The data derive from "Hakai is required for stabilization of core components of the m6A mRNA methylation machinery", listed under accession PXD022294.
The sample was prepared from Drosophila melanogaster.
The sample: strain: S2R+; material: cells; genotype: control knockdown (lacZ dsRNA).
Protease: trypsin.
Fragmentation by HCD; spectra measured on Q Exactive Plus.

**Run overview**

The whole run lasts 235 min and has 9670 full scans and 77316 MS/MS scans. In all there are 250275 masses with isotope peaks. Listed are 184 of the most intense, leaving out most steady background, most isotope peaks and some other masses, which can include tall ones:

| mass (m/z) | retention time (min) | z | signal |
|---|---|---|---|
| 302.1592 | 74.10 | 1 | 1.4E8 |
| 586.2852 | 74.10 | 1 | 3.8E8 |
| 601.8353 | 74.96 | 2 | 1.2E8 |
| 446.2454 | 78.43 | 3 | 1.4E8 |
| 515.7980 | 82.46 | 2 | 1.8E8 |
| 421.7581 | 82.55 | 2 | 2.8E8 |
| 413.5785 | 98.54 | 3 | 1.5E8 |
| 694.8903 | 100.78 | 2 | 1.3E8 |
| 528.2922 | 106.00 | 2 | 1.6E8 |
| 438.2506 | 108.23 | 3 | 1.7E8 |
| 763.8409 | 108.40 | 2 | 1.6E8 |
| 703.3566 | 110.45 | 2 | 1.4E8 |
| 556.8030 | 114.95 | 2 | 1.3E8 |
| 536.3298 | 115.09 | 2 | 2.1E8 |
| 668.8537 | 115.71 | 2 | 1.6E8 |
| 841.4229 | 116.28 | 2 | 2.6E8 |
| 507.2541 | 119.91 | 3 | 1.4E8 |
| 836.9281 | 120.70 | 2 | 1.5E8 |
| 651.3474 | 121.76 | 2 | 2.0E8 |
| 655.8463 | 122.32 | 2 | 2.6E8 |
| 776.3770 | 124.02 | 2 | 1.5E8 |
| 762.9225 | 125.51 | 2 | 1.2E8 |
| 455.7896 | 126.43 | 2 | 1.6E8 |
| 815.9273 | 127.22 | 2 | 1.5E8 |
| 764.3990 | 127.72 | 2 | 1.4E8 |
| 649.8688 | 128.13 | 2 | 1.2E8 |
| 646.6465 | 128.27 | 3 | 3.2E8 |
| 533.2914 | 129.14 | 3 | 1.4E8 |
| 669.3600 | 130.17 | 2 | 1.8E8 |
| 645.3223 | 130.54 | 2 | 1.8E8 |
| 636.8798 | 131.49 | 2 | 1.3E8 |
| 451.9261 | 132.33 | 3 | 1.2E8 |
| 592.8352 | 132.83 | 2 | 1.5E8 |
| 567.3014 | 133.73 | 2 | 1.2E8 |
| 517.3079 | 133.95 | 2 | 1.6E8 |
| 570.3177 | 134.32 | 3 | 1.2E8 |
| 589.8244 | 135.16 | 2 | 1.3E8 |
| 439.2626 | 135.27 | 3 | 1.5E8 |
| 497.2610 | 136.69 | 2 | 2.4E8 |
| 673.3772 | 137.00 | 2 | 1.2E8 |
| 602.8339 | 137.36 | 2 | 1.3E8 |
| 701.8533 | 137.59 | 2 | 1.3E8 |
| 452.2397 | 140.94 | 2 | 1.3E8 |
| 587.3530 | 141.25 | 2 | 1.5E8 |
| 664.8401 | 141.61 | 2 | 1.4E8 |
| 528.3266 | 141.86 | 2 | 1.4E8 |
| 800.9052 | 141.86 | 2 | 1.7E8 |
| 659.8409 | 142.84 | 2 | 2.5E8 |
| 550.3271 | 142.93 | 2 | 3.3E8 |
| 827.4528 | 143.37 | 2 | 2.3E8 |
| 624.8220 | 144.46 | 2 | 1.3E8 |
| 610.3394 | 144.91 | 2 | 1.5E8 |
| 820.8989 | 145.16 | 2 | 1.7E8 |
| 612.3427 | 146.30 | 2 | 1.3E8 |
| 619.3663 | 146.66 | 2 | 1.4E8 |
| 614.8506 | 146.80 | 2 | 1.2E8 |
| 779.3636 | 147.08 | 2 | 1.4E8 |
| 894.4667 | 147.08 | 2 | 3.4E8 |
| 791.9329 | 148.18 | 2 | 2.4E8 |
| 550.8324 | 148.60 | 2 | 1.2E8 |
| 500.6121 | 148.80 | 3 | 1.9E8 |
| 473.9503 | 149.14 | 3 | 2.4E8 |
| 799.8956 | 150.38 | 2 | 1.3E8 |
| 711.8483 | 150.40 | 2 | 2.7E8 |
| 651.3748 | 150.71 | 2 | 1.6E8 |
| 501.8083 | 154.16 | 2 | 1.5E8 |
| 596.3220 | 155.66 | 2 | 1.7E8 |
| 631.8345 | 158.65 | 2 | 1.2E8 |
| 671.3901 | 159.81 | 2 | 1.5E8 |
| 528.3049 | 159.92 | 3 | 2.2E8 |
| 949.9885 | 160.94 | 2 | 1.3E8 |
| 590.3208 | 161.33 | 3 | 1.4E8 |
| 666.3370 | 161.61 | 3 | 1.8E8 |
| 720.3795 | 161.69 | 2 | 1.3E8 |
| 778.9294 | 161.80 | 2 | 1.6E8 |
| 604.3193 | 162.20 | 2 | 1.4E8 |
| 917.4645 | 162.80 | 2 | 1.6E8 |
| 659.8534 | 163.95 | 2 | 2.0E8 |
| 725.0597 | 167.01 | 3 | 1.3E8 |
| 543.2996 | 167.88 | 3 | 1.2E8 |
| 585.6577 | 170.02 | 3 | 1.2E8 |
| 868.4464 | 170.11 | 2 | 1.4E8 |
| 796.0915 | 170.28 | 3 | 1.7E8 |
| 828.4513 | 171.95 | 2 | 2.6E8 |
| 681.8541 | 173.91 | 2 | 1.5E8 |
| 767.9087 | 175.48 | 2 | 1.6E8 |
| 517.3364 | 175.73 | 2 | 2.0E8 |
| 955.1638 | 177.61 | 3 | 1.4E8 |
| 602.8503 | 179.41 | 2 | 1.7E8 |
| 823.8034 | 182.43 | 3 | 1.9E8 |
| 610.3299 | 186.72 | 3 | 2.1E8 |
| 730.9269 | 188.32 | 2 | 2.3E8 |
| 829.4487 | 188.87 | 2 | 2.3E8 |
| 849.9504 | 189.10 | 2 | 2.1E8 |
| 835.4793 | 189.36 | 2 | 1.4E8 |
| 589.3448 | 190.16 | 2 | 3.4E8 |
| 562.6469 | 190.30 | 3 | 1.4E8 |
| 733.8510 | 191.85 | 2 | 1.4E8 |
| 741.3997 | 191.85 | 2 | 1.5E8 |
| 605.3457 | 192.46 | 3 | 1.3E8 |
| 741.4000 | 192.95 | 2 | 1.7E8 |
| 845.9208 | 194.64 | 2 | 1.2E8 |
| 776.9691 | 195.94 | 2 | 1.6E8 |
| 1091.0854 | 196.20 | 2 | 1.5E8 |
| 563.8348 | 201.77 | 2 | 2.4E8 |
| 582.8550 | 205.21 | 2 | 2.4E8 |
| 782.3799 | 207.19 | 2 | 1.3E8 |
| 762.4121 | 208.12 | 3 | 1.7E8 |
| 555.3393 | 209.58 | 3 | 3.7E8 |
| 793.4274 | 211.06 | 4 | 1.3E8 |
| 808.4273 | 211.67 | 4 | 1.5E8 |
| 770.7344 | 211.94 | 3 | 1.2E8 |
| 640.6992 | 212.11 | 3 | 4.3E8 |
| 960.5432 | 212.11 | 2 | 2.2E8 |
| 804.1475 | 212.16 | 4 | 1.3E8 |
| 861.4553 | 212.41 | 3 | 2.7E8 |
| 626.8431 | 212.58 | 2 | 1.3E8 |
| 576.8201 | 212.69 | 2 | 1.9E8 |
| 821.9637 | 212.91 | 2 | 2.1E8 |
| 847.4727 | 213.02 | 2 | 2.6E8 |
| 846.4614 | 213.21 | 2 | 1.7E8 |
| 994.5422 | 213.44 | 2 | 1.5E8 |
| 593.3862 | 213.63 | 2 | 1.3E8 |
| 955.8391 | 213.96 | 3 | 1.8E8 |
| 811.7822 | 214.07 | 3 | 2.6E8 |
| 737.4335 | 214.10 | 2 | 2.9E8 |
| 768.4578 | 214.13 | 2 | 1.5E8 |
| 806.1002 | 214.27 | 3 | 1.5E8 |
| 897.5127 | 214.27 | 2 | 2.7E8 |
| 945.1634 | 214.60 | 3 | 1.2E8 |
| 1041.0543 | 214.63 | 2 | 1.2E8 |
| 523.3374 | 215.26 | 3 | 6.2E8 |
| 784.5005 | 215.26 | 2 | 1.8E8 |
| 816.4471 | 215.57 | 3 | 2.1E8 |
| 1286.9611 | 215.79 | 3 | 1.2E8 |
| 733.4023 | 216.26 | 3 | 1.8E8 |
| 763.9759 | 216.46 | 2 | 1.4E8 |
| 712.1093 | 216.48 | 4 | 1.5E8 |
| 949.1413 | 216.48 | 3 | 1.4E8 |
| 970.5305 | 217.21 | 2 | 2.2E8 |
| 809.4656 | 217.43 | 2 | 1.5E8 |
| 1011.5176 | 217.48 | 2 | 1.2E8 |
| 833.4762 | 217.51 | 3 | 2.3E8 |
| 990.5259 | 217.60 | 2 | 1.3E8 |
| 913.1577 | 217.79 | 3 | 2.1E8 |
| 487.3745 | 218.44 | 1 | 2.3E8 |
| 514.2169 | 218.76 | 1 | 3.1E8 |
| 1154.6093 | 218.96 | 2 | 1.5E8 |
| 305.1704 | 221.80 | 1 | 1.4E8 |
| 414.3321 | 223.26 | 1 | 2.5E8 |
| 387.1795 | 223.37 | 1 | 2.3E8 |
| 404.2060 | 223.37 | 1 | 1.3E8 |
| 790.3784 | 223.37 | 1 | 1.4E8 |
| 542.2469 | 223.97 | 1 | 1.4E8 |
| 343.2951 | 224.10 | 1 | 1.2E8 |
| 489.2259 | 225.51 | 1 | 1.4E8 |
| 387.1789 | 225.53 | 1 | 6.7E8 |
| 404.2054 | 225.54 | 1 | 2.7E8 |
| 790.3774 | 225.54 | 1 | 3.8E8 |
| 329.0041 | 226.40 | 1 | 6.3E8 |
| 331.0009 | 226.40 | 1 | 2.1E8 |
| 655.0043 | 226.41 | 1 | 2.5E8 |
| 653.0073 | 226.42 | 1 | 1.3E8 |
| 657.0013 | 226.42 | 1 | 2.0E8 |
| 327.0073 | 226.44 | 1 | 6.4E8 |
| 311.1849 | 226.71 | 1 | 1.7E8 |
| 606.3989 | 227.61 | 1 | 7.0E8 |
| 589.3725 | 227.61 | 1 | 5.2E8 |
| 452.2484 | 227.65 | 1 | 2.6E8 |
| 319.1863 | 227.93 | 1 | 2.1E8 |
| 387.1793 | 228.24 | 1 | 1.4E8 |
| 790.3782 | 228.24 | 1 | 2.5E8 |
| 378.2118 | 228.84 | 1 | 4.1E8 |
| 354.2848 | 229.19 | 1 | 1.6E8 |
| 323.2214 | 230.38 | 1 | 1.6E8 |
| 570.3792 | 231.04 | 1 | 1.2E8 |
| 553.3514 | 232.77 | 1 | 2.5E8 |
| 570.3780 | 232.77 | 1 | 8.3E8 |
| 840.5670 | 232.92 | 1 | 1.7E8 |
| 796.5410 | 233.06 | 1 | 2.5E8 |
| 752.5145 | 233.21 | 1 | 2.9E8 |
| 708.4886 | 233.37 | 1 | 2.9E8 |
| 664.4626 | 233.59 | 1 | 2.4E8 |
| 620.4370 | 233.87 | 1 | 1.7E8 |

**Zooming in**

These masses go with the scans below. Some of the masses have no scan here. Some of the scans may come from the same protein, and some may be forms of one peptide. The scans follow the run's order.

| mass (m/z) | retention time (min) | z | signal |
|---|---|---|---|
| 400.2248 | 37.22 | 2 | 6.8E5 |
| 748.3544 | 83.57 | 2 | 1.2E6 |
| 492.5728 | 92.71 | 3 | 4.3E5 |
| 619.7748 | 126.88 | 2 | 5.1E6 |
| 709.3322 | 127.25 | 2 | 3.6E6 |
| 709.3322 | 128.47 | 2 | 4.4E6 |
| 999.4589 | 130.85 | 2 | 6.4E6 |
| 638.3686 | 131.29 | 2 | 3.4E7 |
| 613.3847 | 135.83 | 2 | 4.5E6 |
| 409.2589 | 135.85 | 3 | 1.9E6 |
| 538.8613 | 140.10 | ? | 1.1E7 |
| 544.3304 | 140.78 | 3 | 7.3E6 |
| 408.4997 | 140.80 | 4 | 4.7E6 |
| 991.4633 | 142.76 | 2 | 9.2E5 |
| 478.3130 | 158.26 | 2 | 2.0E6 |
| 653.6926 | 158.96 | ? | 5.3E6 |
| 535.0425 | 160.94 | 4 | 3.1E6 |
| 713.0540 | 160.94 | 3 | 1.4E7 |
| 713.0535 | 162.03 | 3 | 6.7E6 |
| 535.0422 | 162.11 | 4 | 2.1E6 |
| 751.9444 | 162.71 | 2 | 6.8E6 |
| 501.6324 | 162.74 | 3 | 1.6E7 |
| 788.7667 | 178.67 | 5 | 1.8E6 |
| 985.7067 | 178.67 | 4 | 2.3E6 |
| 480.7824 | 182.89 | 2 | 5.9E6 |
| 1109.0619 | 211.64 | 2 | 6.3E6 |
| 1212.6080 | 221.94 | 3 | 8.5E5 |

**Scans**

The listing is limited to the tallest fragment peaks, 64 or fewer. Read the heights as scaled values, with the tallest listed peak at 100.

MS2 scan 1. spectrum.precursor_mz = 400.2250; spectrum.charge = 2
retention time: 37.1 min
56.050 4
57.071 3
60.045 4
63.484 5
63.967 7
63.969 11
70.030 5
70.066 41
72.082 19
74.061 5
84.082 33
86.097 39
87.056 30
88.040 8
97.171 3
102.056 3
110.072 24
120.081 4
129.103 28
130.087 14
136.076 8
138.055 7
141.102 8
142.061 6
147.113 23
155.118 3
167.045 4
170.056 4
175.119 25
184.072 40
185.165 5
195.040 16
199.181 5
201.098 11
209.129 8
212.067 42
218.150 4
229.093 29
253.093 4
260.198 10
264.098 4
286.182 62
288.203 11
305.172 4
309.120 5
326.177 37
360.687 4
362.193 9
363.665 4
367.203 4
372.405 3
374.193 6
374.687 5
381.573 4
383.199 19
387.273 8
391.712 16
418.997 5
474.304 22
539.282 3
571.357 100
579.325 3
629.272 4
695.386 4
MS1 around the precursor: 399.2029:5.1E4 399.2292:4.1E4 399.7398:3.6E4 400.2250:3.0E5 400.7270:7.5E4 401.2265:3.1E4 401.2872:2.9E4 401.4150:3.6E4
Ion assignments:
175.12 y(1) +R
288.20 y(2) +L
387.27 y(3) +V
474.30 y(4) +S
571.36 y(5) +P
286.18 y(5)(2+)
229.09 b(2) +NN
212.07 b(2)-17
309.12 b(3)-17
87.06 a(1)
201.10 a(2)
391.71 parent-17(2+)
60.05 Imm-S
70.07 Imm-P
72.08 Imm-V
86.10 Imm-L/I
Putative peptide: NNPSVLR
Chance of being right: 0.99

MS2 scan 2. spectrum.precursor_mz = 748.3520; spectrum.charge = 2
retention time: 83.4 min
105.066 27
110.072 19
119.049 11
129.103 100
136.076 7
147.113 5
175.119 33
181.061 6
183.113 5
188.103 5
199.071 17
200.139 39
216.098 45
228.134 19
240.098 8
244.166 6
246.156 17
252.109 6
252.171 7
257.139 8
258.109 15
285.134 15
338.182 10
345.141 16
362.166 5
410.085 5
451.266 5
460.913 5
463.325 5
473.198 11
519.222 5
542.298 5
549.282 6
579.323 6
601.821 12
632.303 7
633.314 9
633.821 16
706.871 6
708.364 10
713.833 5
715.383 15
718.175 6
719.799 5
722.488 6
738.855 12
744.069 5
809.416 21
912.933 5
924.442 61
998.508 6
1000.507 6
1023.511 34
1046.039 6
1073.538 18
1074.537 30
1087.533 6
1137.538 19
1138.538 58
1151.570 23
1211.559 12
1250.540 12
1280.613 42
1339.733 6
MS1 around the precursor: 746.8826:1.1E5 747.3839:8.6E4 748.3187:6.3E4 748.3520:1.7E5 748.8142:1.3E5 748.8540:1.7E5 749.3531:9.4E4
Ion assignments:
175.12 y(1) +R
338.18 y(2) +Y
451.27 y(3) +L
579.32 y(4) +Q
708.36 y(5) +E
809.42 y(6) +T
924.44 y(7) +D
1023.51 y(8) +V
1151.57 y(9) +Q
1280.61 y(10) +E
216.10 b(2) +SQ
345.14 b(3) +E
473.20 b(4) +Q
632.30 y(10)-17(2+)
199.07 b(2)-17
188.10 a(2)
136.08 Imm-Y
Putative peptide: SQEQVDTEQLYR
Chance of being right: 0.99

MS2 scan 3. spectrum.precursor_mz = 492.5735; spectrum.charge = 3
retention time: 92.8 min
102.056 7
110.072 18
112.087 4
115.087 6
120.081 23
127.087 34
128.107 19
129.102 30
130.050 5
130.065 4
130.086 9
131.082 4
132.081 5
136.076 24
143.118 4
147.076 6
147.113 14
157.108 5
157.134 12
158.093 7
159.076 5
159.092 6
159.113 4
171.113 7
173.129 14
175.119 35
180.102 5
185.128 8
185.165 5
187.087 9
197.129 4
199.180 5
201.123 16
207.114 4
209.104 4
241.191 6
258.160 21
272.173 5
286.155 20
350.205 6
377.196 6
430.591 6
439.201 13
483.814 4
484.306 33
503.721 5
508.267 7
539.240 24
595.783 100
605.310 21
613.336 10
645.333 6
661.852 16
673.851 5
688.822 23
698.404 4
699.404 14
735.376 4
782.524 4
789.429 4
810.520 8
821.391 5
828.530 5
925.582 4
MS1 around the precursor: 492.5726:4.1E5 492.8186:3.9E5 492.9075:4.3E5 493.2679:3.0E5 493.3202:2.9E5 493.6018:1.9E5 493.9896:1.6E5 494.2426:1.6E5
Ion assignments:
175.12 y(1) +R
377.20 y(3) +AM
439.20 y(8)(2+)
503.72 y(9)(2+) +E
539.24 y(10)(2+) +A
595.78 y(11)(2+) +L
688.82 y(12)(2+) +W
286.16 b(2) +VW
157.11 y(1)-18
158.09 y(1)-17
258.16 a(2)
102.06 Imm-E
112.09 Imm-R-17
159.09 Imm-W
Putative peptide: VWLAEGGDRDAMR
Chance of being right: 0.99

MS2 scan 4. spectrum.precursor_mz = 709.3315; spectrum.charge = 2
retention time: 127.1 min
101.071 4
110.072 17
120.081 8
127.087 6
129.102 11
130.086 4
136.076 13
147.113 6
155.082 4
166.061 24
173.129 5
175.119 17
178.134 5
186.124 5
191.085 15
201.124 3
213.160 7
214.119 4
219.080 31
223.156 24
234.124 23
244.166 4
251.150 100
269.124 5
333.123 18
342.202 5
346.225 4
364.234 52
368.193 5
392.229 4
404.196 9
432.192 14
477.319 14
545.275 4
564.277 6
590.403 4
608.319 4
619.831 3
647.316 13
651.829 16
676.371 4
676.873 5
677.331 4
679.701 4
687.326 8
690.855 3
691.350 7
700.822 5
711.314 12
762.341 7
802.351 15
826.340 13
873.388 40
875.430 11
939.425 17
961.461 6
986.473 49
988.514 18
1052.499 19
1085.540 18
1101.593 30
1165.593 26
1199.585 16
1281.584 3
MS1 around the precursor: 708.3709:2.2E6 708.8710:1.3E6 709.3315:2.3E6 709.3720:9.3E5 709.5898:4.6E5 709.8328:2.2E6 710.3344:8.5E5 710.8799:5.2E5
Ion assignments:
175.12 y(1) +R
687.33 y(5)
802.35 y(6) +D
873.39 y(7) +A
986.47 y(8) +L
1085.54 y(9) +V
1199.59 y(10) +N
219.08 b(2) +M[Oxidation]A
333.12 b(3) +N
432.19 b(4) +V
545.28 b(5) +L
155.08 b(2)-64
269.12 b(3)-64
368.19 b(4)-64
191.09 a(2)
404.20 a(4)
677.33 parent-64(2+)
700.82 parent-17(2+)
Putative peptide: M[Oxidation]ANVLADC[Nethylmaleimide]NGLR
Chance of being right: 0.99
Probably co-isolated: LHLLLDM[Oxidation]PYER (2+), giving b(2) 251.15, b(3) 364.23, b(4) 477.32, y(4) 564.28, b(5) 590.40, y(5) 711.31, y(6) 826.34, y(7) 939.43, y(9) 1165.59

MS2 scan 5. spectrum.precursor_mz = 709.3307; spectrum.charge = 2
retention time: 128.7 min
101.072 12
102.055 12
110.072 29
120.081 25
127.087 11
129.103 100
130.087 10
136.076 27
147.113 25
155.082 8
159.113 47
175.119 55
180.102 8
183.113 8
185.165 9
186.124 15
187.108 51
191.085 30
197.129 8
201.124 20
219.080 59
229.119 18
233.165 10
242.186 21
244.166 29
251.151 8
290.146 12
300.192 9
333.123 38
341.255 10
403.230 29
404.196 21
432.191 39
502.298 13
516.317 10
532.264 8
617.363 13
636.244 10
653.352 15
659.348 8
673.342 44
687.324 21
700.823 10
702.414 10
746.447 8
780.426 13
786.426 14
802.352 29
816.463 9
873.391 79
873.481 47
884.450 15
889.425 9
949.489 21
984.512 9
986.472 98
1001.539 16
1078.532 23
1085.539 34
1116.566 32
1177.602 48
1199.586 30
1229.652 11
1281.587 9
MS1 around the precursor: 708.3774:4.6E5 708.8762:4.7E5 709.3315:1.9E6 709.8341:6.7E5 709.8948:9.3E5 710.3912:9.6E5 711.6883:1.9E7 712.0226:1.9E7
The same precursor as scan 4, but 2 min later. Recurring here: that scan's b(4), y(1), y(5), y(6), y(7), y(8), y(9) and y(10).
Ion assignments:
175.12 y(1) +R
687.32 y(5)
802.35 y(6) +D
873.39 y(7) +A
986.47 y(8) +L
1085.54 y(9) +V
1199.59 y(10) +N
219.08 b(2) +M[Oxidation]A
333.12 b(3) +N
432.19 b(4) +V
155.08 b(2)-64
191.09 a(2)
404.20 a(4)
700.82 parent-17(2+)
Putative peptide: M[Oxidation]ANVLADC[Nethylmaleimide]NGLR
Chance of being right: 0.99
Probably co-isolated: SVLDQGNSLVLDR (2+), giving b(2) 187.11, y(2) 290.15, b(3) 300.19, y(3) 403.23, y(4) 502.30, y(6) 702.41, y(7) 816.46, y(8) 873.48, y(9) 1001.54, y(10) 1116.57, y(11) 1229.65

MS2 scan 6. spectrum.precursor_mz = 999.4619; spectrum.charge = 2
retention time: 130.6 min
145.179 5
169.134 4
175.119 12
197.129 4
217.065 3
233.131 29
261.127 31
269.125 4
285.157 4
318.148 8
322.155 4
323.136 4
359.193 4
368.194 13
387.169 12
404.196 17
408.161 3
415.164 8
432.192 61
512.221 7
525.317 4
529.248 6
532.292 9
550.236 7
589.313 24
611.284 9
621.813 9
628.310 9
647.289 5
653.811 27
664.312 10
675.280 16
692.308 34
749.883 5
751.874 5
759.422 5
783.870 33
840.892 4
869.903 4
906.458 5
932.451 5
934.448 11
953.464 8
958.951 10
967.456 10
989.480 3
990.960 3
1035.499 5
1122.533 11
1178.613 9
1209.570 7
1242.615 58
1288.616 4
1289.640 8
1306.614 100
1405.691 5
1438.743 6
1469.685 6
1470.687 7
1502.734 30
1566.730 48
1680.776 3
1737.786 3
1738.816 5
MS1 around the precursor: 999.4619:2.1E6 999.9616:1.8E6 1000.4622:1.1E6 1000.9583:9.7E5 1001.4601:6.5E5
Ion assignments:
175.12 y(1) +R
906.46 y(8)
1035.50 y(9) +E
1122.53 y(10) +S
1209.57 y(11) +S
1306.61 y(12) +P
653.81 y(12)(2+)
1469.69 y(13) +Y
1566.73 y(14) +P
783.87 y(14)(2+)
1680.78 y(15) +N
840.89 y(15)(2+)
1737.79 y(16) +G
261.13 b(2) +M[Oxidation]L
318.15 b(3) +G
432.19 b(4) +N
529.25 b(5) +P
692.31 b(6) +Y
1288.62 y(12)-18
197.13 b(2)-64
368.19 b(4)-64
415.16 b(4)-17
512.22 b(5)-17
628.31 b(6)-64
675.28 b(6)-17
233.13 a(2)
404.20 a(4)
664.31 a(6)
967.46 parent-64(2+)
269.13 internal GNP
285.16 internal LGN
1470.69 y(13) iso1
Putative peptide: M[Oxidation]LGNPYPSSEM[Dioxidation]GLGPLMR
Chance of being right: 0.60
Close rivals: M[Oxidation]LGNPYPSSEMGLGPLM[Dioxidation]R - 0.30
The doubt is over which residue is modified.

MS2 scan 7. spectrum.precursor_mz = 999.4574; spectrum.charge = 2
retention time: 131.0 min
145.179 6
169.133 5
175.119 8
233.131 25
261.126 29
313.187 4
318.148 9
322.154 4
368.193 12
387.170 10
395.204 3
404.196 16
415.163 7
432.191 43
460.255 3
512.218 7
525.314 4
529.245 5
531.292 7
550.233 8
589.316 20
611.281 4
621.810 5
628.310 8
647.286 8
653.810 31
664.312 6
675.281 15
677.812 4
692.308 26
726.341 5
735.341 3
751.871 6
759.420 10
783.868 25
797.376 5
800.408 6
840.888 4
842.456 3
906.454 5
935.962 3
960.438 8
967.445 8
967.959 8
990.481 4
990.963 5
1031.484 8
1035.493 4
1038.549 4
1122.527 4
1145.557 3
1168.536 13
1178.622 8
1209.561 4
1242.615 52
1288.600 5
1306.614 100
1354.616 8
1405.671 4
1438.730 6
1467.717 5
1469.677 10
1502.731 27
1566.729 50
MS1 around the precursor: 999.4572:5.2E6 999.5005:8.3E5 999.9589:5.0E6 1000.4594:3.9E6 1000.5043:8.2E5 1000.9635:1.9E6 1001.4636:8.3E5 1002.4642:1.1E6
Ion assignments:
175.12 y(1) +R
906.45 y(8)
1035.49 y(9) +E
1122.53 y(10) +S
1209.56 y(11) +S
1306.61 y(12) +P
653.81 y(12)(2+)
1469.68 y(13) +Y
735.34 y(13)(2+)
1566.73 y(14) +P
783.87 y(14)(2+)
840.89 y(15)(2+) +N
261.13 b(2) +M[Oxidation]L
318.15 b(3) +G
432.19 b(4) +N
529.25 b(5) +P
692.31 b(6) +Y
1288.60 y(12)-18
726.34 y(13)-18(2+)
368.19 b(4)-64
415.16 b(4)-17
512.22 b(5)-17
628.31 b(6)-64
675.28 b(6)-17
233.13 a(2)
404.20 a(4)
664.31 a(6)
Putative peptide: M[Oxidation]LGNPYPSSEM[Dioxidation]GLGPLMR
Chance of being right: 0.60
Close rivals: M[Oxidation]LGNPYPSSEMGLGPLM[Dioxidation]R - 0.25
The doubt is over which residue is modified.

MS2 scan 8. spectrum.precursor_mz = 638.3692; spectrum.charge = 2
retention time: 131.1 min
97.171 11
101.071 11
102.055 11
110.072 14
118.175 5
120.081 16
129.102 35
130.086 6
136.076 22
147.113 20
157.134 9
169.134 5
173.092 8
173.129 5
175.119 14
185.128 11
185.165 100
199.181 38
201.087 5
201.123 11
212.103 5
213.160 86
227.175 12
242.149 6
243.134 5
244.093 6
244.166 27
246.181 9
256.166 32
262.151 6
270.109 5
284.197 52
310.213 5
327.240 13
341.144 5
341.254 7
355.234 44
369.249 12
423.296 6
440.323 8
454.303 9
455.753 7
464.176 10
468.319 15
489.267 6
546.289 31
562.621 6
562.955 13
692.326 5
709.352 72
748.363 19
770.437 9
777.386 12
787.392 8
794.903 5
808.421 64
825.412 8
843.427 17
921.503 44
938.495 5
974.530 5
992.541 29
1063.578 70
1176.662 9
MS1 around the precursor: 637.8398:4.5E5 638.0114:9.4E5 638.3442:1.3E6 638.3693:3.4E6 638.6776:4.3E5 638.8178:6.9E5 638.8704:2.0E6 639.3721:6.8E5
Ion assignments:
147.11 y(1) +K
246.18 y(2) +V
489.27 y(4) +NE
546.29 y(5) +G
709.35 y(6) +Y
808.42 y(7) +V
921.50 y(8) +L
992.54 y(9) +A
1063.58 y(10) +A
1176.66 y(11) +L
213.16 b(2) +VL
284.20 b(3) +A
355.23 b(4) +A
468.32 b(5) +L
129.10 y(1)-18
130.09 y(1)-17
692.33 y(6)-17
974.53 y(9)-18
185.17 a(2)
327.24 a(4)
440.32 a(5)
157.13 internal LA-28
185.13 internal LA
244.09 internal NE
256.17 internal LAA
369.25 internal LAAL
464.18 internal YGNE
102.06 Imm-E
136.08 Imm-Y
Putative peptide: VLAALVYGNEVK
Chance of being right: 0.99

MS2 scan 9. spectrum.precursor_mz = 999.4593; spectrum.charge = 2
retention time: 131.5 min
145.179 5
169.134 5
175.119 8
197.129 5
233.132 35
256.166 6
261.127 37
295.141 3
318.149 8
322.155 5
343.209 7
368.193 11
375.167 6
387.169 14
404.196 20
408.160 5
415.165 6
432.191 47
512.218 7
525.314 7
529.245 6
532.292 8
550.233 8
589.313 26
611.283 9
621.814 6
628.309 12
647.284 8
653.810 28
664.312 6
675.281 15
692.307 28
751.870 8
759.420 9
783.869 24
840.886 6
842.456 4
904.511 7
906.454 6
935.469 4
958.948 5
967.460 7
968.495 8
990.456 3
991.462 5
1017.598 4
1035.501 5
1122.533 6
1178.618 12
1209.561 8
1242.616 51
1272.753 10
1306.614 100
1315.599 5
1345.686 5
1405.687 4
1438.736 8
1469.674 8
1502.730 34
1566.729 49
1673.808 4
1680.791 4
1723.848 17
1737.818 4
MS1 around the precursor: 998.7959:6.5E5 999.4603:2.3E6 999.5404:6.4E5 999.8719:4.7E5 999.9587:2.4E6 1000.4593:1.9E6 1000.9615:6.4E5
Ion assignments:
175.12 y(1) +R
906.45 y(8)
1035.50 y(9) +E
1122.53 y(10) +S
1209.56 y(11) +S
1306.61 y(12) +P
653.81 y(12)(2+)
1469.67 y(13) +Y
1566.73 y(14) +P
783.87 y(14)(2+)
840.89 y(15)(2+) +N
261.13 b(2) +M[Oxidation]L
318.15 b(3) +G
432.19 b(4) +N
529.25 b(5) +P
692.31 b(6) +Y
197.13 b(2)-64
368.19 b(4)-64
415.17 b(4)-17
512.22 b(5)-17
628.31 b(6)-64
675.28 b(6)-17
233.13 a(2)
404.20 a(4)
664.31 a(6)
967.46 parent-64(2+)
990.46 parent-18(2+)
375.17 internal NPY
Putative peptide: M[Oxidation]LGNPYPSSEM[Dioxidation]GLGPLMR
Chance of being right: 0.60
Close rivals: M[Oxidation]LGNPYPSSEMGLGPLM[Dioxidation]R - 0.25
The doubt is over which residue is modified.

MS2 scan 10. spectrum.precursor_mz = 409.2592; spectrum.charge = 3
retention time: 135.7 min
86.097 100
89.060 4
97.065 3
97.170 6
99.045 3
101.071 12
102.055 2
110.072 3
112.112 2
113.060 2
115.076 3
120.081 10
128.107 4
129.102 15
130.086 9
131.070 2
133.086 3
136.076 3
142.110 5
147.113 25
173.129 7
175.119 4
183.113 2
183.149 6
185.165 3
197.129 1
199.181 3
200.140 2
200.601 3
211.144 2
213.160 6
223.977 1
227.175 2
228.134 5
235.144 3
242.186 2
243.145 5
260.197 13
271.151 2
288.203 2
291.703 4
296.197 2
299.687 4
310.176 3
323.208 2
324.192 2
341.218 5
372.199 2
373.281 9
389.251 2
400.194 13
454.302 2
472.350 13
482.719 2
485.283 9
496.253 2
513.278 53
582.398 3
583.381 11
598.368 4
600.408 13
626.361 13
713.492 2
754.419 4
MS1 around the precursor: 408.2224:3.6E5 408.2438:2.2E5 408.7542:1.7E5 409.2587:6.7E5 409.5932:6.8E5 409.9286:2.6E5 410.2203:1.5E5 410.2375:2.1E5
Ion assignments:
147.11 y(1) +K
260.20 y(2) +L
373.28 y(3) +L
472.35 y(4) +V
600.41 y(5) +Q
713.49 y(6) +I
271.15 b(2) +NR
400.19 b(3) +E
200.60 b(3)(2+)
513.28 b(4) +L
626.36 b(5) +I
754.42 b(6) +Q
129.10 y(1)-18
130.09 y(1)-17
242.19 y(2)-18
583.38 y(5)-17
496.25 b(4)-17
372.20 a(3)
485.28 a(4)
598.37 a(5)
185.17 internal VL-28
199.18 internal LI-28
200.14 internal QV-28
213.16 internal VL
227.18 internal LI
228.13 internal QV
341.22 internal IQV
454.30 internal LIQV
86.10 Imm-L/I
101.07 Imm-Q
102.06 Imm-E
Putative peptide: NRELIQVLLK
Chance of being right: 0.99

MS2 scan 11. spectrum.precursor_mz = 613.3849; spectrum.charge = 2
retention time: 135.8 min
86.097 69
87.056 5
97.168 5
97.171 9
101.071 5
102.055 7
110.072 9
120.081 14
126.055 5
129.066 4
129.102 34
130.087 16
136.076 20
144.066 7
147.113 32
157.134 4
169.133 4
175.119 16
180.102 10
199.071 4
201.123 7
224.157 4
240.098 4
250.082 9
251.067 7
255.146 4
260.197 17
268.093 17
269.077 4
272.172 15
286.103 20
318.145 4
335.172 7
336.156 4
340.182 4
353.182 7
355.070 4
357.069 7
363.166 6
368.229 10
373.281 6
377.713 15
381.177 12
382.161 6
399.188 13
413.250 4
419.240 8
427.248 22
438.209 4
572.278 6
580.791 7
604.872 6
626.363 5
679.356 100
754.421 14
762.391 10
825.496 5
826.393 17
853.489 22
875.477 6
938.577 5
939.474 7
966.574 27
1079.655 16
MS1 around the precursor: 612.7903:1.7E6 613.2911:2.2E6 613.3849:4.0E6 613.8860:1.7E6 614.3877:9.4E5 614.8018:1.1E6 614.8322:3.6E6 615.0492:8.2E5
The same neutral mass as scan 10, in a different charge state and at about the same time. Shared peaks include that scan's b(5), b(6), y(1), y(2) and y(3).
Ion assignments:
147.11 y(1) +K
260.20 y(2) +L
373.28 y(3) +L
626.36 b(5)
754.42 b(6) +Q
377.71 b(6)(2+)
853.49 b(7) +V
427.25 b(7)(2+)
966.57 b(8) +L
1079.66 b(9) +L
129.10 y(1)-18
130.09 y(1)-17
87.06 a(1)
825.50 a(7)
938.58 a(8)
604.87 parent-17(2+)
86.10 Imm-L/I
101.07 Imm-Q
102.06 Imm-E
Putative peptide: NRELIQVLLK
Chance of being right: 0.99

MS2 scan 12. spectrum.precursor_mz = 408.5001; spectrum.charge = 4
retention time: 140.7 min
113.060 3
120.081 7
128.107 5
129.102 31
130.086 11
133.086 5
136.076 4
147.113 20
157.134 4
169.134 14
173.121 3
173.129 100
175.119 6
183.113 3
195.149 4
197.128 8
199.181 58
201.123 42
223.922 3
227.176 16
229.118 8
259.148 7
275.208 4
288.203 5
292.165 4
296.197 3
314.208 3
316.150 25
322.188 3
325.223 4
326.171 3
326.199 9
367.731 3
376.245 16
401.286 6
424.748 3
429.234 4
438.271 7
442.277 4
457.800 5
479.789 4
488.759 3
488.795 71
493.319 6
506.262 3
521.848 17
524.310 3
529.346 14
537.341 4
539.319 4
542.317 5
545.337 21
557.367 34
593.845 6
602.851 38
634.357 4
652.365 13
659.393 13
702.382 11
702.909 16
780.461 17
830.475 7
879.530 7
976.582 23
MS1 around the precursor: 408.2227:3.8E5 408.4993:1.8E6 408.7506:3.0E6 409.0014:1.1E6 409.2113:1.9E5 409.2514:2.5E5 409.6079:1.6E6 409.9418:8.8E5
Ion assignments:
147.11 y(1) +K
275.21 y(2) +K
438.27 y(3) +Y
537.34 y(4) +V
652.37 y(5) +D
780.46 y(6) +K
879.53 y(7) +V
976.58 y(8) +P
488.80 y(8)(2+)
326.20 y(8)(3+)
545.34 y(9)(2+) +L
602.85 y(10)(2+) +D
659.39 y(11)(2+) +L
702.91 y(12)(2+) +S
227.18 b(2) +II
314.21 b(3) +S
542.32 b(5) +LD
129.10 y(1)-18
130.09 y(1)-17
634.36 y(5)-18
479.79 y(8)-18(2+)
593.85 y(10)-18(2+)
296.20 b(3)-18
524.31 b(5)-18
539.32 b(10)-17(2+)
199.18 a(2)
169.13 internal PV-28
173.13 internal IS-28
183.11 internal IS-18
197.13 internal PV
201.12 internal IS
229.12 internal LD
292.17 internal YK
316.15 internal SLD
325.22 internal PVK
326.17 internal DLP
429.23 internal ISLD
506.26 internal KDVY
702.38 internal PVKDVY
136.08 Imm-Y
Putative peptide: IISLDLPVKDVYKK
Chance of being right: 0.99

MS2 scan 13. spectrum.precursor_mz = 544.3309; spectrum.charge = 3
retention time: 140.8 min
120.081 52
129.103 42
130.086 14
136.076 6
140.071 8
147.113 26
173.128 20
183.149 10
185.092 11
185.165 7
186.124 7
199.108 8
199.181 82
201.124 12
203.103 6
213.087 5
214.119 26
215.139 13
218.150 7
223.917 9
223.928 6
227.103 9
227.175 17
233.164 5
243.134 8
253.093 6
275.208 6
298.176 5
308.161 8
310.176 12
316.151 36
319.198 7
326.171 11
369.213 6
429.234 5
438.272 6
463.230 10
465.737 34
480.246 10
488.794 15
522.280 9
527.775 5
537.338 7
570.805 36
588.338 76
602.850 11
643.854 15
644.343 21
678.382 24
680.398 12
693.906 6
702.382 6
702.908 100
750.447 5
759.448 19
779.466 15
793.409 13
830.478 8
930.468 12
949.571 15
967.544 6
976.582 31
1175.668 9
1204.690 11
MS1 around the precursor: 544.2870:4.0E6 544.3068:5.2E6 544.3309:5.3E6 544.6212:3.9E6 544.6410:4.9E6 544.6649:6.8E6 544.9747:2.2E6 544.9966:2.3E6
The same neutral mass as scan 12, at another charge and at about the same time. Shared peaks include scan 12's y(1), y(2), y(3), y(4), y(8), y(8)(2+), y(10)(2+) and y(12)(2+).
Ion assignments:
147.11 y(1) +K
275.21 y(2) +K
438.27 y(3) +Y
537.34 y(4) +V
976.58 y(8)
488.79 y(8)(2+)
1204.69 y(10) +DL
602.85 y(10)(2+)
702.91 y(12)(2+) +SL
759.45 y(13)(2+) +I
227.18 b(2) +II
129.10 y(1)-18
130.09 y(1)-17
693.91 y(12)-18(2+)
750.45 y(13)-18(2+)
199.18 a(2)
316.15 internal SLD
326.17 internal DLP
429.23 internal ISLD
702.38 internal PVKDVY
136.08 Imm-Y
Putative peptide: IISLDLPVKDVYKK
Chance of being right: 0.99
Probably co-isolated: GGVLEPEGIVEIKYK (3+), giving b(3) 214.12, y(2) 310.18, y(5) 680.40, y(6) 779.47, y(8) 949.57, y(10) 1175.67

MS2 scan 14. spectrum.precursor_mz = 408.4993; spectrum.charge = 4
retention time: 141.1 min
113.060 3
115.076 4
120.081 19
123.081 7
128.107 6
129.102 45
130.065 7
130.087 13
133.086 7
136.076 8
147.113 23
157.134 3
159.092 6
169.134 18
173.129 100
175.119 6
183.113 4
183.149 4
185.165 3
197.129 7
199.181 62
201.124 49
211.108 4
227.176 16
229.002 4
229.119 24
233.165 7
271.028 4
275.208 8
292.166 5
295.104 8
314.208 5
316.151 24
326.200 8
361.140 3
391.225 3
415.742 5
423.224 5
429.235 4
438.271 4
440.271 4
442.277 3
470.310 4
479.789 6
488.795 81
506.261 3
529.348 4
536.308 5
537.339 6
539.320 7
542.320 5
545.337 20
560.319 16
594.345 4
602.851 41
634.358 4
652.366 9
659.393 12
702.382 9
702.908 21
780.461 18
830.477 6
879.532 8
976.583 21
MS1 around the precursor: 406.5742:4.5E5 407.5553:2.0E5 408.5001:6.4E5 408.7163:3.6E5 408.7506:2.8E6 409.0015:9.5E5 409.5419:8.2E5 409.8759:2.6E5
The same neutral mass as scan 13, at another charge and at about the same time. Recurring here: that scan's y(1), y(2), y(3), y(4), y(8), y(8)(2+), y(10)(2+) and y(12)(2+).
Ion assignments:
147.11 y(1) +K
275.21 y(2) +K
438.27 y(3) +Y
537.34 y(4) +V
652.37 y(5) +D
780.46 y(6) +K
879.53 y(7) +V
440.27 y(7)(2+)
976.58 y(8) +P
488.80 y(8)(2+)
326.20 y(8)(3+)
545.34 y(9)(2+) +L
602.85 y(10)(2+) +D
659.39 y(11)(2+) +L
702.91 y(12)(2+) +S
227.18 b(2) +II
314.21 b(3) +S
542.32 b(5) +LD
129.10 y(1)-18
130.09 y(1)-17
634.36 y(5)-18
479.79 y(8)-18(2+)
199.18 a(2)
169.13 internal PV-28
173.13 internal IS-28
183.11 internal IS-18
197.13 internal PV
201.12 internal IS
229.12 internal LD
292.17 internal YK
316.15 internal SLD
429.24 internal ISLD
506.26 internal KDVY
539.32 internal PVKDV
702.38 internal PVKDVY
136.08 Imm-Y
Putative peptide: IISLDLPVKDVYKK
Chance of being right: 0.99

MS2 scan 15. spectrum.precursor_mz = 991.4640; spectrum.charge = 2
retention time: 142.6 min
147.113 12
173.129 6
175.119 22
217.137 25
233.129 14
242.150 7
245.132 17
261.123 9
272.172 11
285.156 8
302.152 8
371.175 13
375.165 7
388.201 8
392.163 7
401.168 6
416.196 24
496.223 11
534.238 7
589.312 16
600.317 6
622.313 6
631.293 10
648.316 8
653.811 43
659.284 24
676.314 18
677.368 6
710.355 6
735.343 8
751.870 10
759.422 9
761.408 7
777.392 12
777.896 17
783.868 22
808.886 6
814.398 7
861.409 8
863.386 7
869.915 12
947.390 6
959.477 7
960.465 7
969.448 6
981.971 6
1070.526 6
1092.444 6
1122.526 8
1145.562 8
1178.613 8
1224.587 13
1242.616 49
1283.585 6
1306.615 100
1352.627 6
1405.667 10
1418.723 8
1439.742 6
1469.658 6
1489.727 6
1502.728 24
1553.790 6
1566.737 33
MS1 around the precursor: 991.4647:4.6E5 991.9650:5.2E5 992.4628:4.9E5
Ion assignments:
175.12 y(1) +R
589.31 y(5)
759.42 y(7) +GL
1122.53 y(10) +SEM[Oxidation]
1306.62 y(12) +PS
653.81 y(12)(2+)
735.34 y(13)(2+) +Y
1566.74 y(14) +P
783.87 y(14)(2+)
245.13 b(2) +ML
302.15 b(3) +G
416.20 b(4) +N
676.31 b(6) +PY
1145.56 y(11)-64
1242.62 y(12)-64
1502.73 y(14)-64
751.87 y(14)-64(2+)
496.22 b(5)-17
659.28 b(6)-17
217.14 a(2)
388.20 a(4)
648.32 a(6)
233.13 internal PY-28
261.12 internal PY
285.16 internal LGN
375.17 internal NPY
401.17 internal PSSE
Putative peptide: MLGNPYPSSEM[Oxidation]GLGPLM[Oxidation]R
Chance of being right: 0.99

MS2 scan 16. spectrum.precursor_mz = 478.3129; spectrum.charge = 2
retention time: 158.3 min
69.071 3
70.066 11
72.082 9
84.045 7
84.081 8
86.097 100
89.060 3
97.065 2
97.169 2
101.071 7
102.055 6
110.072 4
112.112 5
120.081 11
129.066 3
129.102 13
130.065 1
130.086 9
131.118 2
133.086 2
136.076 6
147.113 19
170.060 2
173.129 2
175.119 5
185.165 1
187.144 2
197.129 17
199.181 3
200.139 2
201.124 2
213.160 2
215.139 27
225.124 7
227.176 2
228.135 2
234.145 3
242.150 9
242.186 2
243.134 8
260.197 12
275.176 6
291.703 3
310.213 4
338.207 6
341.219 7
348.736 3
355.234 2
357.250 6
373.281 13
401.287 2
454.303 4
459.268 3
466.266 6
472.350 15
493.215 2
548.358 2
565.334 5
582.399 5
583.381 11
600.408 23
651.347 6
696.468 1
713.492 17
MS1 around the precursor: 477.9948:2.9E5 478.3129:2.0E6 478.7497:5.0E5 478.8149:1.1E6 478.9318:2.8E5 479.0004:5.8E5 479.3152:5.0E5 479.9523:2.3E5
Against scan 11, this peptide measures about 270.14 Da lighter. The peaks in common include that scan's y(1), y(2) and y(3).
Ion assignments:
147.11 y(1) +K
260.20 y(2) +L
373.28 y(3) +L
472.35 y(4) +V
600.41 y(5) +Q
713.49 y(6) +I
357.25 y(6)(2+)
243.13 b(2) +EL
129.10 y(1)-18
130.09 y(1)-17
242.19 y(2)-18
583.38 y(5)-17
696.47 y(6)-17
348.74 y(6)-17(2+)
225.12 b(2)-18
338.21 b(3)-18
466.27 b(4)-18
565.33 b(5)-18
102.06 a(1)
215.14 a(2)
185.17 internal VL-28
199.18 internal LI-28
200.14 internal QV-28
213.16 internal VL
227.18 internal LI
228.14 internal QV
242.15 internal IQ
341.22 internal IQV
355.23 internal LIQ
454.30 internal LIQV
72.08 Imm-V
84.05 Imm-E-18
84.08 Imm-K-17
86.10 Imm-L/I
101.07 Imm-Q
Putative peptide: ELIQVLLK
Chance of being right: 0.99

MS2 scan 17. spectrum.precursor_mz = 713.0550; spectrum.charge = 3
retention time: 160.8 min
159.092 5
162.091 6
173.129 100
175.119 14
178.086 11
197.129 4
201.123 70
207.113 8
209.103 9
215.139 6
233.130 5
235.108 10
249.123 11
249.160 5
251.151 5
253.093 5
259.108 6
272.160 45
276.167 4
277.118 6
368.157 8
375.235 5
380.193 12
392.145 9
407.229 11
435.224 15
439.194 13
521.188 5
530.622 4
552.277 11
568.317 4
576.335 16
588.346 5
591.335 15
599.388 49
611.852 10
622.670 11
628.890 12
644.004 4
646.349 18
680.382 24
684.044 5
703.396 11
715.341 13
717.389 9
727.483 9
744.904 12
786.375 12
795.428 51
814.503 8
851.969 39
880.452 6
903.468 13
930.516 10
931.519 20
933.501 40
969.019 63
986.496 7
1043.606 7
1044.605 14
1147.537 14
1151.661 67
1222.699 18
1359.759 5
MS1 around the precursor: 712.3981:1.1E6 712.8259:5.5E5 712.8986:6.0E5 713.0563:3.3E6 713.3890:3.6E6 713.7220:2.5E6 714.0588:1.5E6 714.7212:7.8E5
Ion assignments:
175.12 y(1) +R
599.39 y(5)
727.48 y(6) +K
1151.66 y(9) +PC[Nethylmaleimide]V
576.34 y(9)(2+)
1222.70 y(10) +A
611.85 y(10)(2+)
1359.76 y(11) +H
680.38 y(11)(2+)
744.90 y(12)(2+) +E
795.43 y(13)(2+) +T
851.97 y(14)(2+) +I
933.50 y(15)(2+) +Y
622.67 y(15)(3+)
969.02 y(16)(2+) +A
646.35 y(16)(3+)
684.04 y(17)(3+) +L
201.12 b(2) +SL
272.16 b(3) +A
435.22 b(4) +Y
986.50 b(9)
173.13 a(2)
407.23 a(4)
197.13 internal IT-18
207.11 internal AY-28
209.10 internal HA
215.14 internal IT
235.11 internal AY
368.16 internal TEH
439.19 internal TEHA
Putative peptide: SLAYITEHAPC[Nethylmaleimide]VKPTLLR
Chance of being right: 0.99

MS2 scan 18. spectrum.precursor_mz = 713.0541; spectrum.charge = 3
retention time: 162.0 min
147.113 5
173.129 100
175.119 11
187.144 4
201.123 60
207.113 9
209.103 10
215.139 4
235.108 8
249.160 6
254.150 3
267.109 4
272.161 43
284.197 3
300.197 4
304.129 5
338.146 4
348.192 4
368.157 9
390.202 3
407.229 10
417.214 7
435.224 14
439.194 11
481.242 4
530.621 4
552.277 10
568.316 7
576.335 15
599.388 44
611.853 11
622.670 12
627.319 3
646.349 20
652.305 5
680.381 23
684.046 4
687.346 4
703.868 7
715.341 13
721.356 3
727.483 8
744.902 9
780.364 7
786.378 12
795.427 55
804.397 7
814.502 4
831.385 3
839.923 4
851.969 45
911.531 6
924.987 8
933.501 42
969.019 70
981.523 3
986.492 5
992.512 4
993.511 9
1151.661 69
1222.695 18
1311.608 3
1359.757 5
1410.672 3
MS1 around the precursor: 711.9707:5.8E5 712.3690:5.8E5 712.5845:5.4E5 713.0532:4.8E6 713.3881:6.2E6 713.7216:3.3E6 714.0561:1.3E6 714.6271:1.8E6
Same precursor as scan 17. Shared peaks include that scan's y(12)(2+), y(13)(2+), y(14)(2+), y(15)(2+), y(15)(3+), y(16)(2+), y(16)(3+) and y(17)(3+).
Ion assignments:
175.12 y(1) +R
599.39 y(5)
300.20 y(5)(2+)
727.48 y(6) +K
1151.66 y(9) +PC[Nethylmaleimide]V
576.34 y(9)(2+)
1222.70 y(10) +A
611.85 y(10)(2+)
1359.76 y(11) +H
680.38 y(11)(2+)
744.90 y(12)(2+) +E
795.43 y(13)(2+) +T
851.97 y(14)(2+) +I
933.50 y(15)(2+) +Y
622.67 y(15)(3+)
969.02 y(16)(2+) +A
646.35 y(16)(3+)
684.05 y(17)(3+) +L
201.12 b(2) +SL
272.16 b(3) +A
435.22 b(4) +Y
986.49 b(9)
1311.61 b(11) +PC[Nethylmaleimide]
1410.67 b(12) +V
924.99 y(15)-17(2+)
254.15 b(3)-18
417.21 b(4)-18
173.13 a(2)
407.23 a(4)
187.14 internal IT-28
207.11 internal AY-28
209.10 internal HA
215.14 internal IT
235.11 internal AY
267.11 internal EH
338.15 internal EHA
348.19 internal LAY
368.16 internal TEH
439.19 internal TEHA
481.24 internal ITEH
Putative peptide: SLAYITEHAPC[Nethylmaleimide]VKPTLLR
Chance of being right: 0.99

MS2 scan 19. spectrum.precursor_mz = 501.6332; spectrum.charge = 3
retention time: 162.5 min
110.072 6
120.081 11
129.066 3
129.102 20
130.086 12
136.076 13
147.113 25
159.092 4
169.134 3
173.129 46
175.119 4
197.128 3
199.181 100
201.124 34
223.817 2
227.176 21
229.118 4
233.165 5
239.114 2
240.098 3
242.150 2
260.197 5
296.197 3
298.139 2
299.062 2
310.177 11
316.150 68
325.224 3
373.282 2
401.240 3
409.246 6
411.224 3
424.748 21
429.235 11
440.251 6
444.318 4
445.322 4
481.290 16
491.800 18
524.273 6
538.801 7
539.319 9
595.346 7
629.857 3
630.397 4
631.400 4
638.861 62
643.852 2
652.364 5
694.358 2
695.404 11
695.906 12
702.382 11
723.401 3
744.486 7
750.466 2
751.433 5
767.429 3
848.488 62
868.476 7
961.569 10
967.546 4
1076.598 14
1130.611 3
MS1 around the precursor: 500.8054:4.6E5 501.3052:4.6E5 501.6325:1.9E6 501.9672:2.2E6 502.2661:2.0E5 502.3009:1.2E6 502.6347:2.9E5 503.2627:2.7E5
Against scan 14, the neutral mass is about 128.09 Da lighter. Recurring here: that scan's b(2) and y(1). Shifted by that mass: scan 14's y(3) to 310.18 (y(2) here), y(4) to 409.25 (y(3) here), y(5) to 524.27 (y(4) here), y(6) to 652.36 (y(5) here), y(7) to 751.43 (y(6) here).
Ion assignments:
147.11 y(1) +K
310.18 y(2) +Y
409.25 y(3) +V
524.27 y(4) +D
652.36 y(5) +K
751.43 y(6) +V
848.49 y(7) +P
424.75 y(7)(2+)
961.57 y(8) +L
481.29 y(8)(2+)
1076.60 y(9) +D
538.80 y(9)(2+)
595.35 y(10)(2+) +L
638.86 y(11)(2+) +S
695.40 y(12)(2+) +I
227.18 b(2) +II
129.10 y(1)-18
130.09 y(1)-17
629.86 y(11)-18(2+)
296.20 b(3)-18
539.32 b(10)-17(2+)
199.18 a(2)
169.13 internal PV-28
173.13 internal IS-28
197.13 internal PV
201.12 internal IS
229.12 internal LD
298.14 internal SLD-18
316.15 internal SLD
325.22 internal PVK
429.24 internal ISLD
440.25 internal PVKD
702.38 internal PVKDVY
136.08 Imm-Y
695.91 y(12)(2+) iso1
Putative peptide: IISLDLPVKDVYK
Chance of being right: 0.99

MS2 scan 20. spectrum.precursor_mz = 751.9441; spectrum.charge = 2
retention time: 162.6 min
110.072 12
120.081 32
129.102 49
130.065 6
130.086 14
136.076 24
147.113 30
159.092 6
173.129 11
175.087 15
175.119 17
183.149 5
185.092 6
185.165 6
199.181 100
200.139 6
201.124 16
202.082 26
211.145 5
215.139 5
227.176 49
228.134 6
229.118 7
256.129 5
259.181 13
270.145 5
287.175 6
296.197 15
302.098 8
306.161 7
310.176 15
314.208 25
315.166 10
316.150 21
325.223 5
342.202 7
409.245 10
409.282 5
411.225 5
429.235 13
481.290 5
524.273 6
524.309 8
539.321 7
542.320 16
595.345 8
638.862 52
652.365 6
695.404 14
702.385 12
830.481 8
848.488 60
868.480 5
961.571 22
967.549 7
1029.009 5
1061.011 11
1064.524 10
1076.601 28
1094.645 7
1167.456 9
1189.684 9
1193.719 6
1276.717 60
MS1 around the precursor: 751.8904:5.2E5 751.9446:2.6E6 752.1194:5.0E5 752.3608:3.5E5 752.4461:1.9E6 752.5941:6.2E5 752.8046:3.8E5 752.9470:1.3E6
Same neutral mass as scan 19, in a different charge state and at about the same time. Shared peaks include scan 19's y(5), y(7), y(8), y(8)(2+), y(9), y(10)(2+), y(11)(2+) and y(12)(2+).
Ion assignments:
147.11 y(1) +K
310.18 y(2) +Y
409.25 y(3) +V
524.27 y(4) +D
652.37 y(5) +K
848.49 y(7) +PV
961.57 y(8) +L
481.29 y(8)(2+)
1076.60 y(9) +D
1189.68 y(10) +L
595.35 y(10)(2+)
1276.72 y(11) +S
638.86 y(11)(2+)
695.40 y(12)(2+) +I
227.18 b(2) +II
314.21 b(3) +S
542.32 b(5) +LD
1094.65 b(10)
1193.72 b(11) +V
129.10 y(1)-18
130.09 y(1)-17
830.48 y(7)-18
296.20 b(3)-18
409.28 b(4)-18
524.31 b(5)-18
199.18 a(2)
173.13 internal IS-28
183.15 internal LP-28
201.12 internal IS
211.15 internal LP
229.12 internal LD
316.15 internal SLD
325.22 internal PVK
342.20 internal LDL
429.24 internal ISLD
539.32 internal PVKDV
702.39 internal PVKDVY
136.08 Imm-Y
Putative peptide: IISLDLPVKDVYK
Chance of being right: 0.99

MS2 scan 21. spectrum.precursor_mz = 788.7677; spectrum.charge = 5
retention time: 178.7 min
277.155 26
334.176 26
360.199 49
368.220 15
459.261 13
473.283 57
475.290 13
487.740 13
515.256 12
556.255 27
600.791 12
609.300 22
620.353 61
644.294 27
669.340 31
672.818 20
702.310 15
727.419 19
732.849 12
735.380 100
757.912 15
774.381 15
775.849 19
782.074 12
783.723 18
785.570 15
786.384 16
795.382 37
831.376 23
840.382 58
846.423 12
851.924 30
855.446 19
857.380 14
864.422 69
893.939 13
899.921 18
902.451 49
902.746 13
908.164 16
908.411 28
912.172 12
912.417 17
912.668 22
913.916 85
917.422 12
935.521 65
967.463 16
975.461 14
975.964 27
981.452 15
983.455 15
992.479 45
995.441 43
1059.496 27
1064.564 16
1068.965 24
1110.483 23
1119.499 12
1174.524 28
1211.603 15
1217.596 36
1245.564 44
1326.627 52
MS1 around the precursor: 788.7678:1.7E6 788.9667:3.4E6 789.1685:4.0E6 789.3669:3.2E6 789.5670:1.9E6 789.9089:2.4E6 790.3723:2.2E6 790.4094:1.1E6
Ion assignments:
360.20 y(3) +QGR
473.28 y(4) +L
620.35 y(5) +F
735.38 y(6) +D
864.42 y(7) +E
992.48 y(8) +Q
1217.60 y(10) +PQ
609.30 y(10)(2+)
795.38 y(13)(2+) +EKD
851.92 y(14)(2+) +L
902.45 y(15)(2+) +T
975.96 y(16)(2+) +M[Oxidation]
277.16 b(2) +LY
727.42 b(6)
840.38 b(14)(2+)
913.92 b(15)(2+) +F
995.44 b(16)(2+) +Y
1068.97 b(17)(2+) +M[Oxidation]
1119.50 b(18)(2+) +T
908.41 b(22)(3+)
983.46 b(24)(3+) +PQ
975.46 y(8)-17
487.74 y(8)-18(2+)
600.79 y(10)-17(2+)
786.38 y(13)-18(2+)
893.94 y(15)-17(2+)
459.26 b(4)-18
831.38 b(14)-18(2+)
1110.48 b(18)-18(2+)
Putative peptide: LYSIIHPEEHDESEFYM[Oxidation]TLEKDPQQEDFLQGR
Chance of being right: 0.99

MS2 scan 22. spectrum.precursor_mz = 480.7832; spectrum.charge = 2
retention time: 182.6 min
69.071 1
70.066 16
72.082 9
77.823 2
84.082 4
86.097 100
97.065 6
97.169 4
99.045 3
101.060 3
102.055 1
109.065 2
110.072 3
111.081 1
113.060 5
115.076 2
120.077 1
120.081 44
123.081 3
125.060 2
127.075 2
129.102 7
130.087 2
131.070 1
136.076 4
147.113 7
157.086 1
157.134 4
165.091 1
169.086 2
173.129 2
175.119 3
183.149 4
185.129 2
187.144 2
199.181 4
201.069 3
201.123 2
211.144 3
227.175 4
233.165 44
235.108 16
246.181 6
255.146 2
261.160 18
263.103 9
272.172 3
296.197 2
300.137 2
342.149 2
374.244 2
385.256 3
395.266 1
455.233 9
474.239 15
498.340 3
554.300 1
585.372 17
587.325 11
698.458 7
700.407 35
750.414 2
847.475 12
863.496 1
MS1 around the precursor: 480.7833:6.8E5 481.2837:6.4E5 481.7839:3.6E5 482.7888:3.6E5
Ion assignments:
147.11 y(1) +K
246.18 y(2) +V
474.24 y(3) +C[Nethylmaleimide]
587.33 y(4) +I
700.41 y(5) +L
847.48 y(6) +F
261.16 b(2) +LF
374.24 b(3) +L
129.10 y(1)-18
130.09 y(1)-17
233.17 a(2)
199.18 internal LI-28
227.18 internal LI
342.15 internal IC[Nethylmaleimide]
455.23 internal LIC[Nethylmaleimide]
554.30 internal LIC[Nethylmaleimide]V
72.08 Imm-V
84.08 Imm-K-17
86.10 Imm-L/I
120.08 Imm-F
Putative peptide: LFLIC[Nethylmaleimide]VK
Chance of being right: 0.99

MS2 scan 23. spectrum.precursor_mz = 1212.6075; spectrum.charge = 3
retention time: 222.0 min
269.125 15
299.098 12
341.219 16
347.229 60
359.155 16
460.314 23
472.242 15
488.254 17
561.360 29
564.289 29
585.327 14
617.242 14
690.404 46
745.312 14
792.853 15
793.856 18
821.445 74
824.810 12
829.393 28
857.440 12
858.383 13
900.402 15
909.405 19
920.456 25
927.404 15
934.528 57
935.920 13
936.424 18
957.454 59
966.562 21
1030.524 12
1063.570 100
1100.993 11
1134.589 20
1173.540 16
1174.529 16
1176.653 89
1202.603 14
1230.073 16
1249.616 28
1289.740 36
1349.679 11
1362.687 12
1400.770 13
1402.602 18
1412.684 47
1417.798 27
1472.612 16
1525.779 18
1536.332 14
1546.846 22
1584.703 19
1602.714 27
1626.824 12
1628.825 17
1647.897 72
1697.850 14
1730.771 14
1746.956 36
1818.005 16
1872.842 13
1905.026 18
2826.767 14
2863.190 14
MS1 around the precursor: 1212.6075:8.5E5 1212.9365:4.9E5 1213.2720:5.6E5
Ion assignments:
347.23 y(3) +LSK
460.31 y(4) +I
561.36 y(5) +T
690.40 y(6) +E
821.45 y(7) +M
934.53 y(8) +I
1063.57 y(9) +E
1176.65 y(10) +L
1289.74 y(11) +L
1417.80 y(12) +Q
1546.85 y(13) +E
1647.90 y(14) +T
1746.96 y(15) +V
1818.01 y(16) +A
1905.03 y(17) +S
341.22 b(3) +VLQ
488.25 b(4) +M[Oxidation]
829.39 b(6) +C[Nethylmaleimide]L
957.45 b(7) +Q
1402.60 b(11)
1602.71 b(13) +SI
1730.77 b(14) +Q
1400.77 y(12)-17
1472.61 b(12)-17
1584.70 b(13)-18
359.16 internal TEQ
472.24 internal TEQL
617.24 internal LQM[Oxidation]C[Nethylmaleimide]
Putative peptide: VLQM[Oxidation]C[Nethylmaleimide]LQSENDSIQSAVTEQLLEIMETILSK at M+1
Chance of being right: 0.99

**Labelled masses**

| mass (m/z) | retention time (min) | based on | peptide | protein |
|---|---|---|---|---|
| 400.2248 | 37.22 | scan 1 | NNPSVLR | poe |
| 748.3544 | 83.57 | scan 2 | SQEQVDTEQLYR | poe |
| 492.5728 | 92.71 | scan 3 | VWLAEGGDRDAMR | poe |
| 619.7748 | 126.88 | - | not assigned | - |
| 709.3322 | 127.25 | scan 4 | M[Oxidation]ANVLADC[Nethylmaleimide]NGLR | poe |
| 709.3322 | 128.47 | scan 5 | M[Oxidation]ANVLADC[Nethylmaleimide]NGLR | poe |
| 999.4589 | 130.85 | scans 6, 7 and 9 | M[Oxidation]LGNPYPSSEM[Dioxidation]GLGPLMR (site uncertain) | poe |
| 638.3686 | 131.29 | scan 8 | VLAALVYGNEVK | poe |
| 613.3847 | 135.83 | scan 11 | NRELIQVLLK | poe |
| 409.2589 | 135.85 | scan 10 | NRELIQVLLK | poe |
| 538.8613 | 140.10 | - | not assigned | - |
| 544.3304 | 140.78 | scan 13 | IISLDLPVKDVYKK | poe |
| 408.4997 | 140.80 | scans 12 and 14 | IISLDLPVKDVYKK | poe |
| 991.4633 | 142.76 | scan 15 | MLGNPYPSSEM[Oxidation]GLGPLM[Oxidation]R | poe |
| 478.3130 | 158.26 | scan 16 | ELIQVLLK | poe |
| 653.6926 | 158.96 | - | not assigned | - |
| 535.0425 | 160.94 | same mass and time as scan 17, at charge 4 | SLAYITEHAPC[Nethylmaleimide]VKPTLLR | poe |
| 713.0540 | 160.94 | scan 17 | SLAYITEHAPC[Nethylmaleimide]VKPTLLR | poe |
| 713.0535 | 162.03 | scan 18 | SLAYITEHAPC[Nethylmaleimide]VKPTLLR | poe |
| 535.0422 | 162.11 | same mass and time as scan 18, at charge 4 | SLAYITEHAPC[Nethylmaleimide]VKPTLLR | poe |
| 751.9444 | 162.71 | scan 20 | IISLDLPVKDVYK | poe |
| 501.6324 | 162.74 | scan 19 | IISLDLPVKDVYK | poe |
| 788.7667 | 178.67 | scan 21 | LYSIIHPEEHDESEFYM[Oxidation]TLEKDPQQEDFLQGR | poe |
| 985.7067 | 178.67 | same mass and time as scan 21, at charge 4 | LYSIIHPEEHDESEFYM[Oxidation]TLEKDPQQEDFLQGR | poe |
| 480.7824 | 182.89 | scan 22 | LFLIC[Nethylmaleimide]VK | poe |
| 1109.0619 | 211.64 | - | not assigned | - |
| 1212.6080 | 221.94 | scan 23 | VLQM[Oxidation]C[Nethylmaleimide]LQSENDSIQSAVTEQLLEIMETILSK at M+1 | poe |

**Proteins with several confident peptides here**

- Scans 1, 2, 3, 4, 5, 6, 7, 8, 9, 10, 11, 12, 13, 14, 15, 16, 17, 18, 19, 20, 21, 22 and 23: 14 peptides of Protein purity of essence (poe, Q9VLT5). These scans cover residues 4461-4510, 4540-4566, 4590-4613, 4628-4644, 4666-4696, 4732-4738, 4743-4754 and 4815-4832 of its 5322 residues.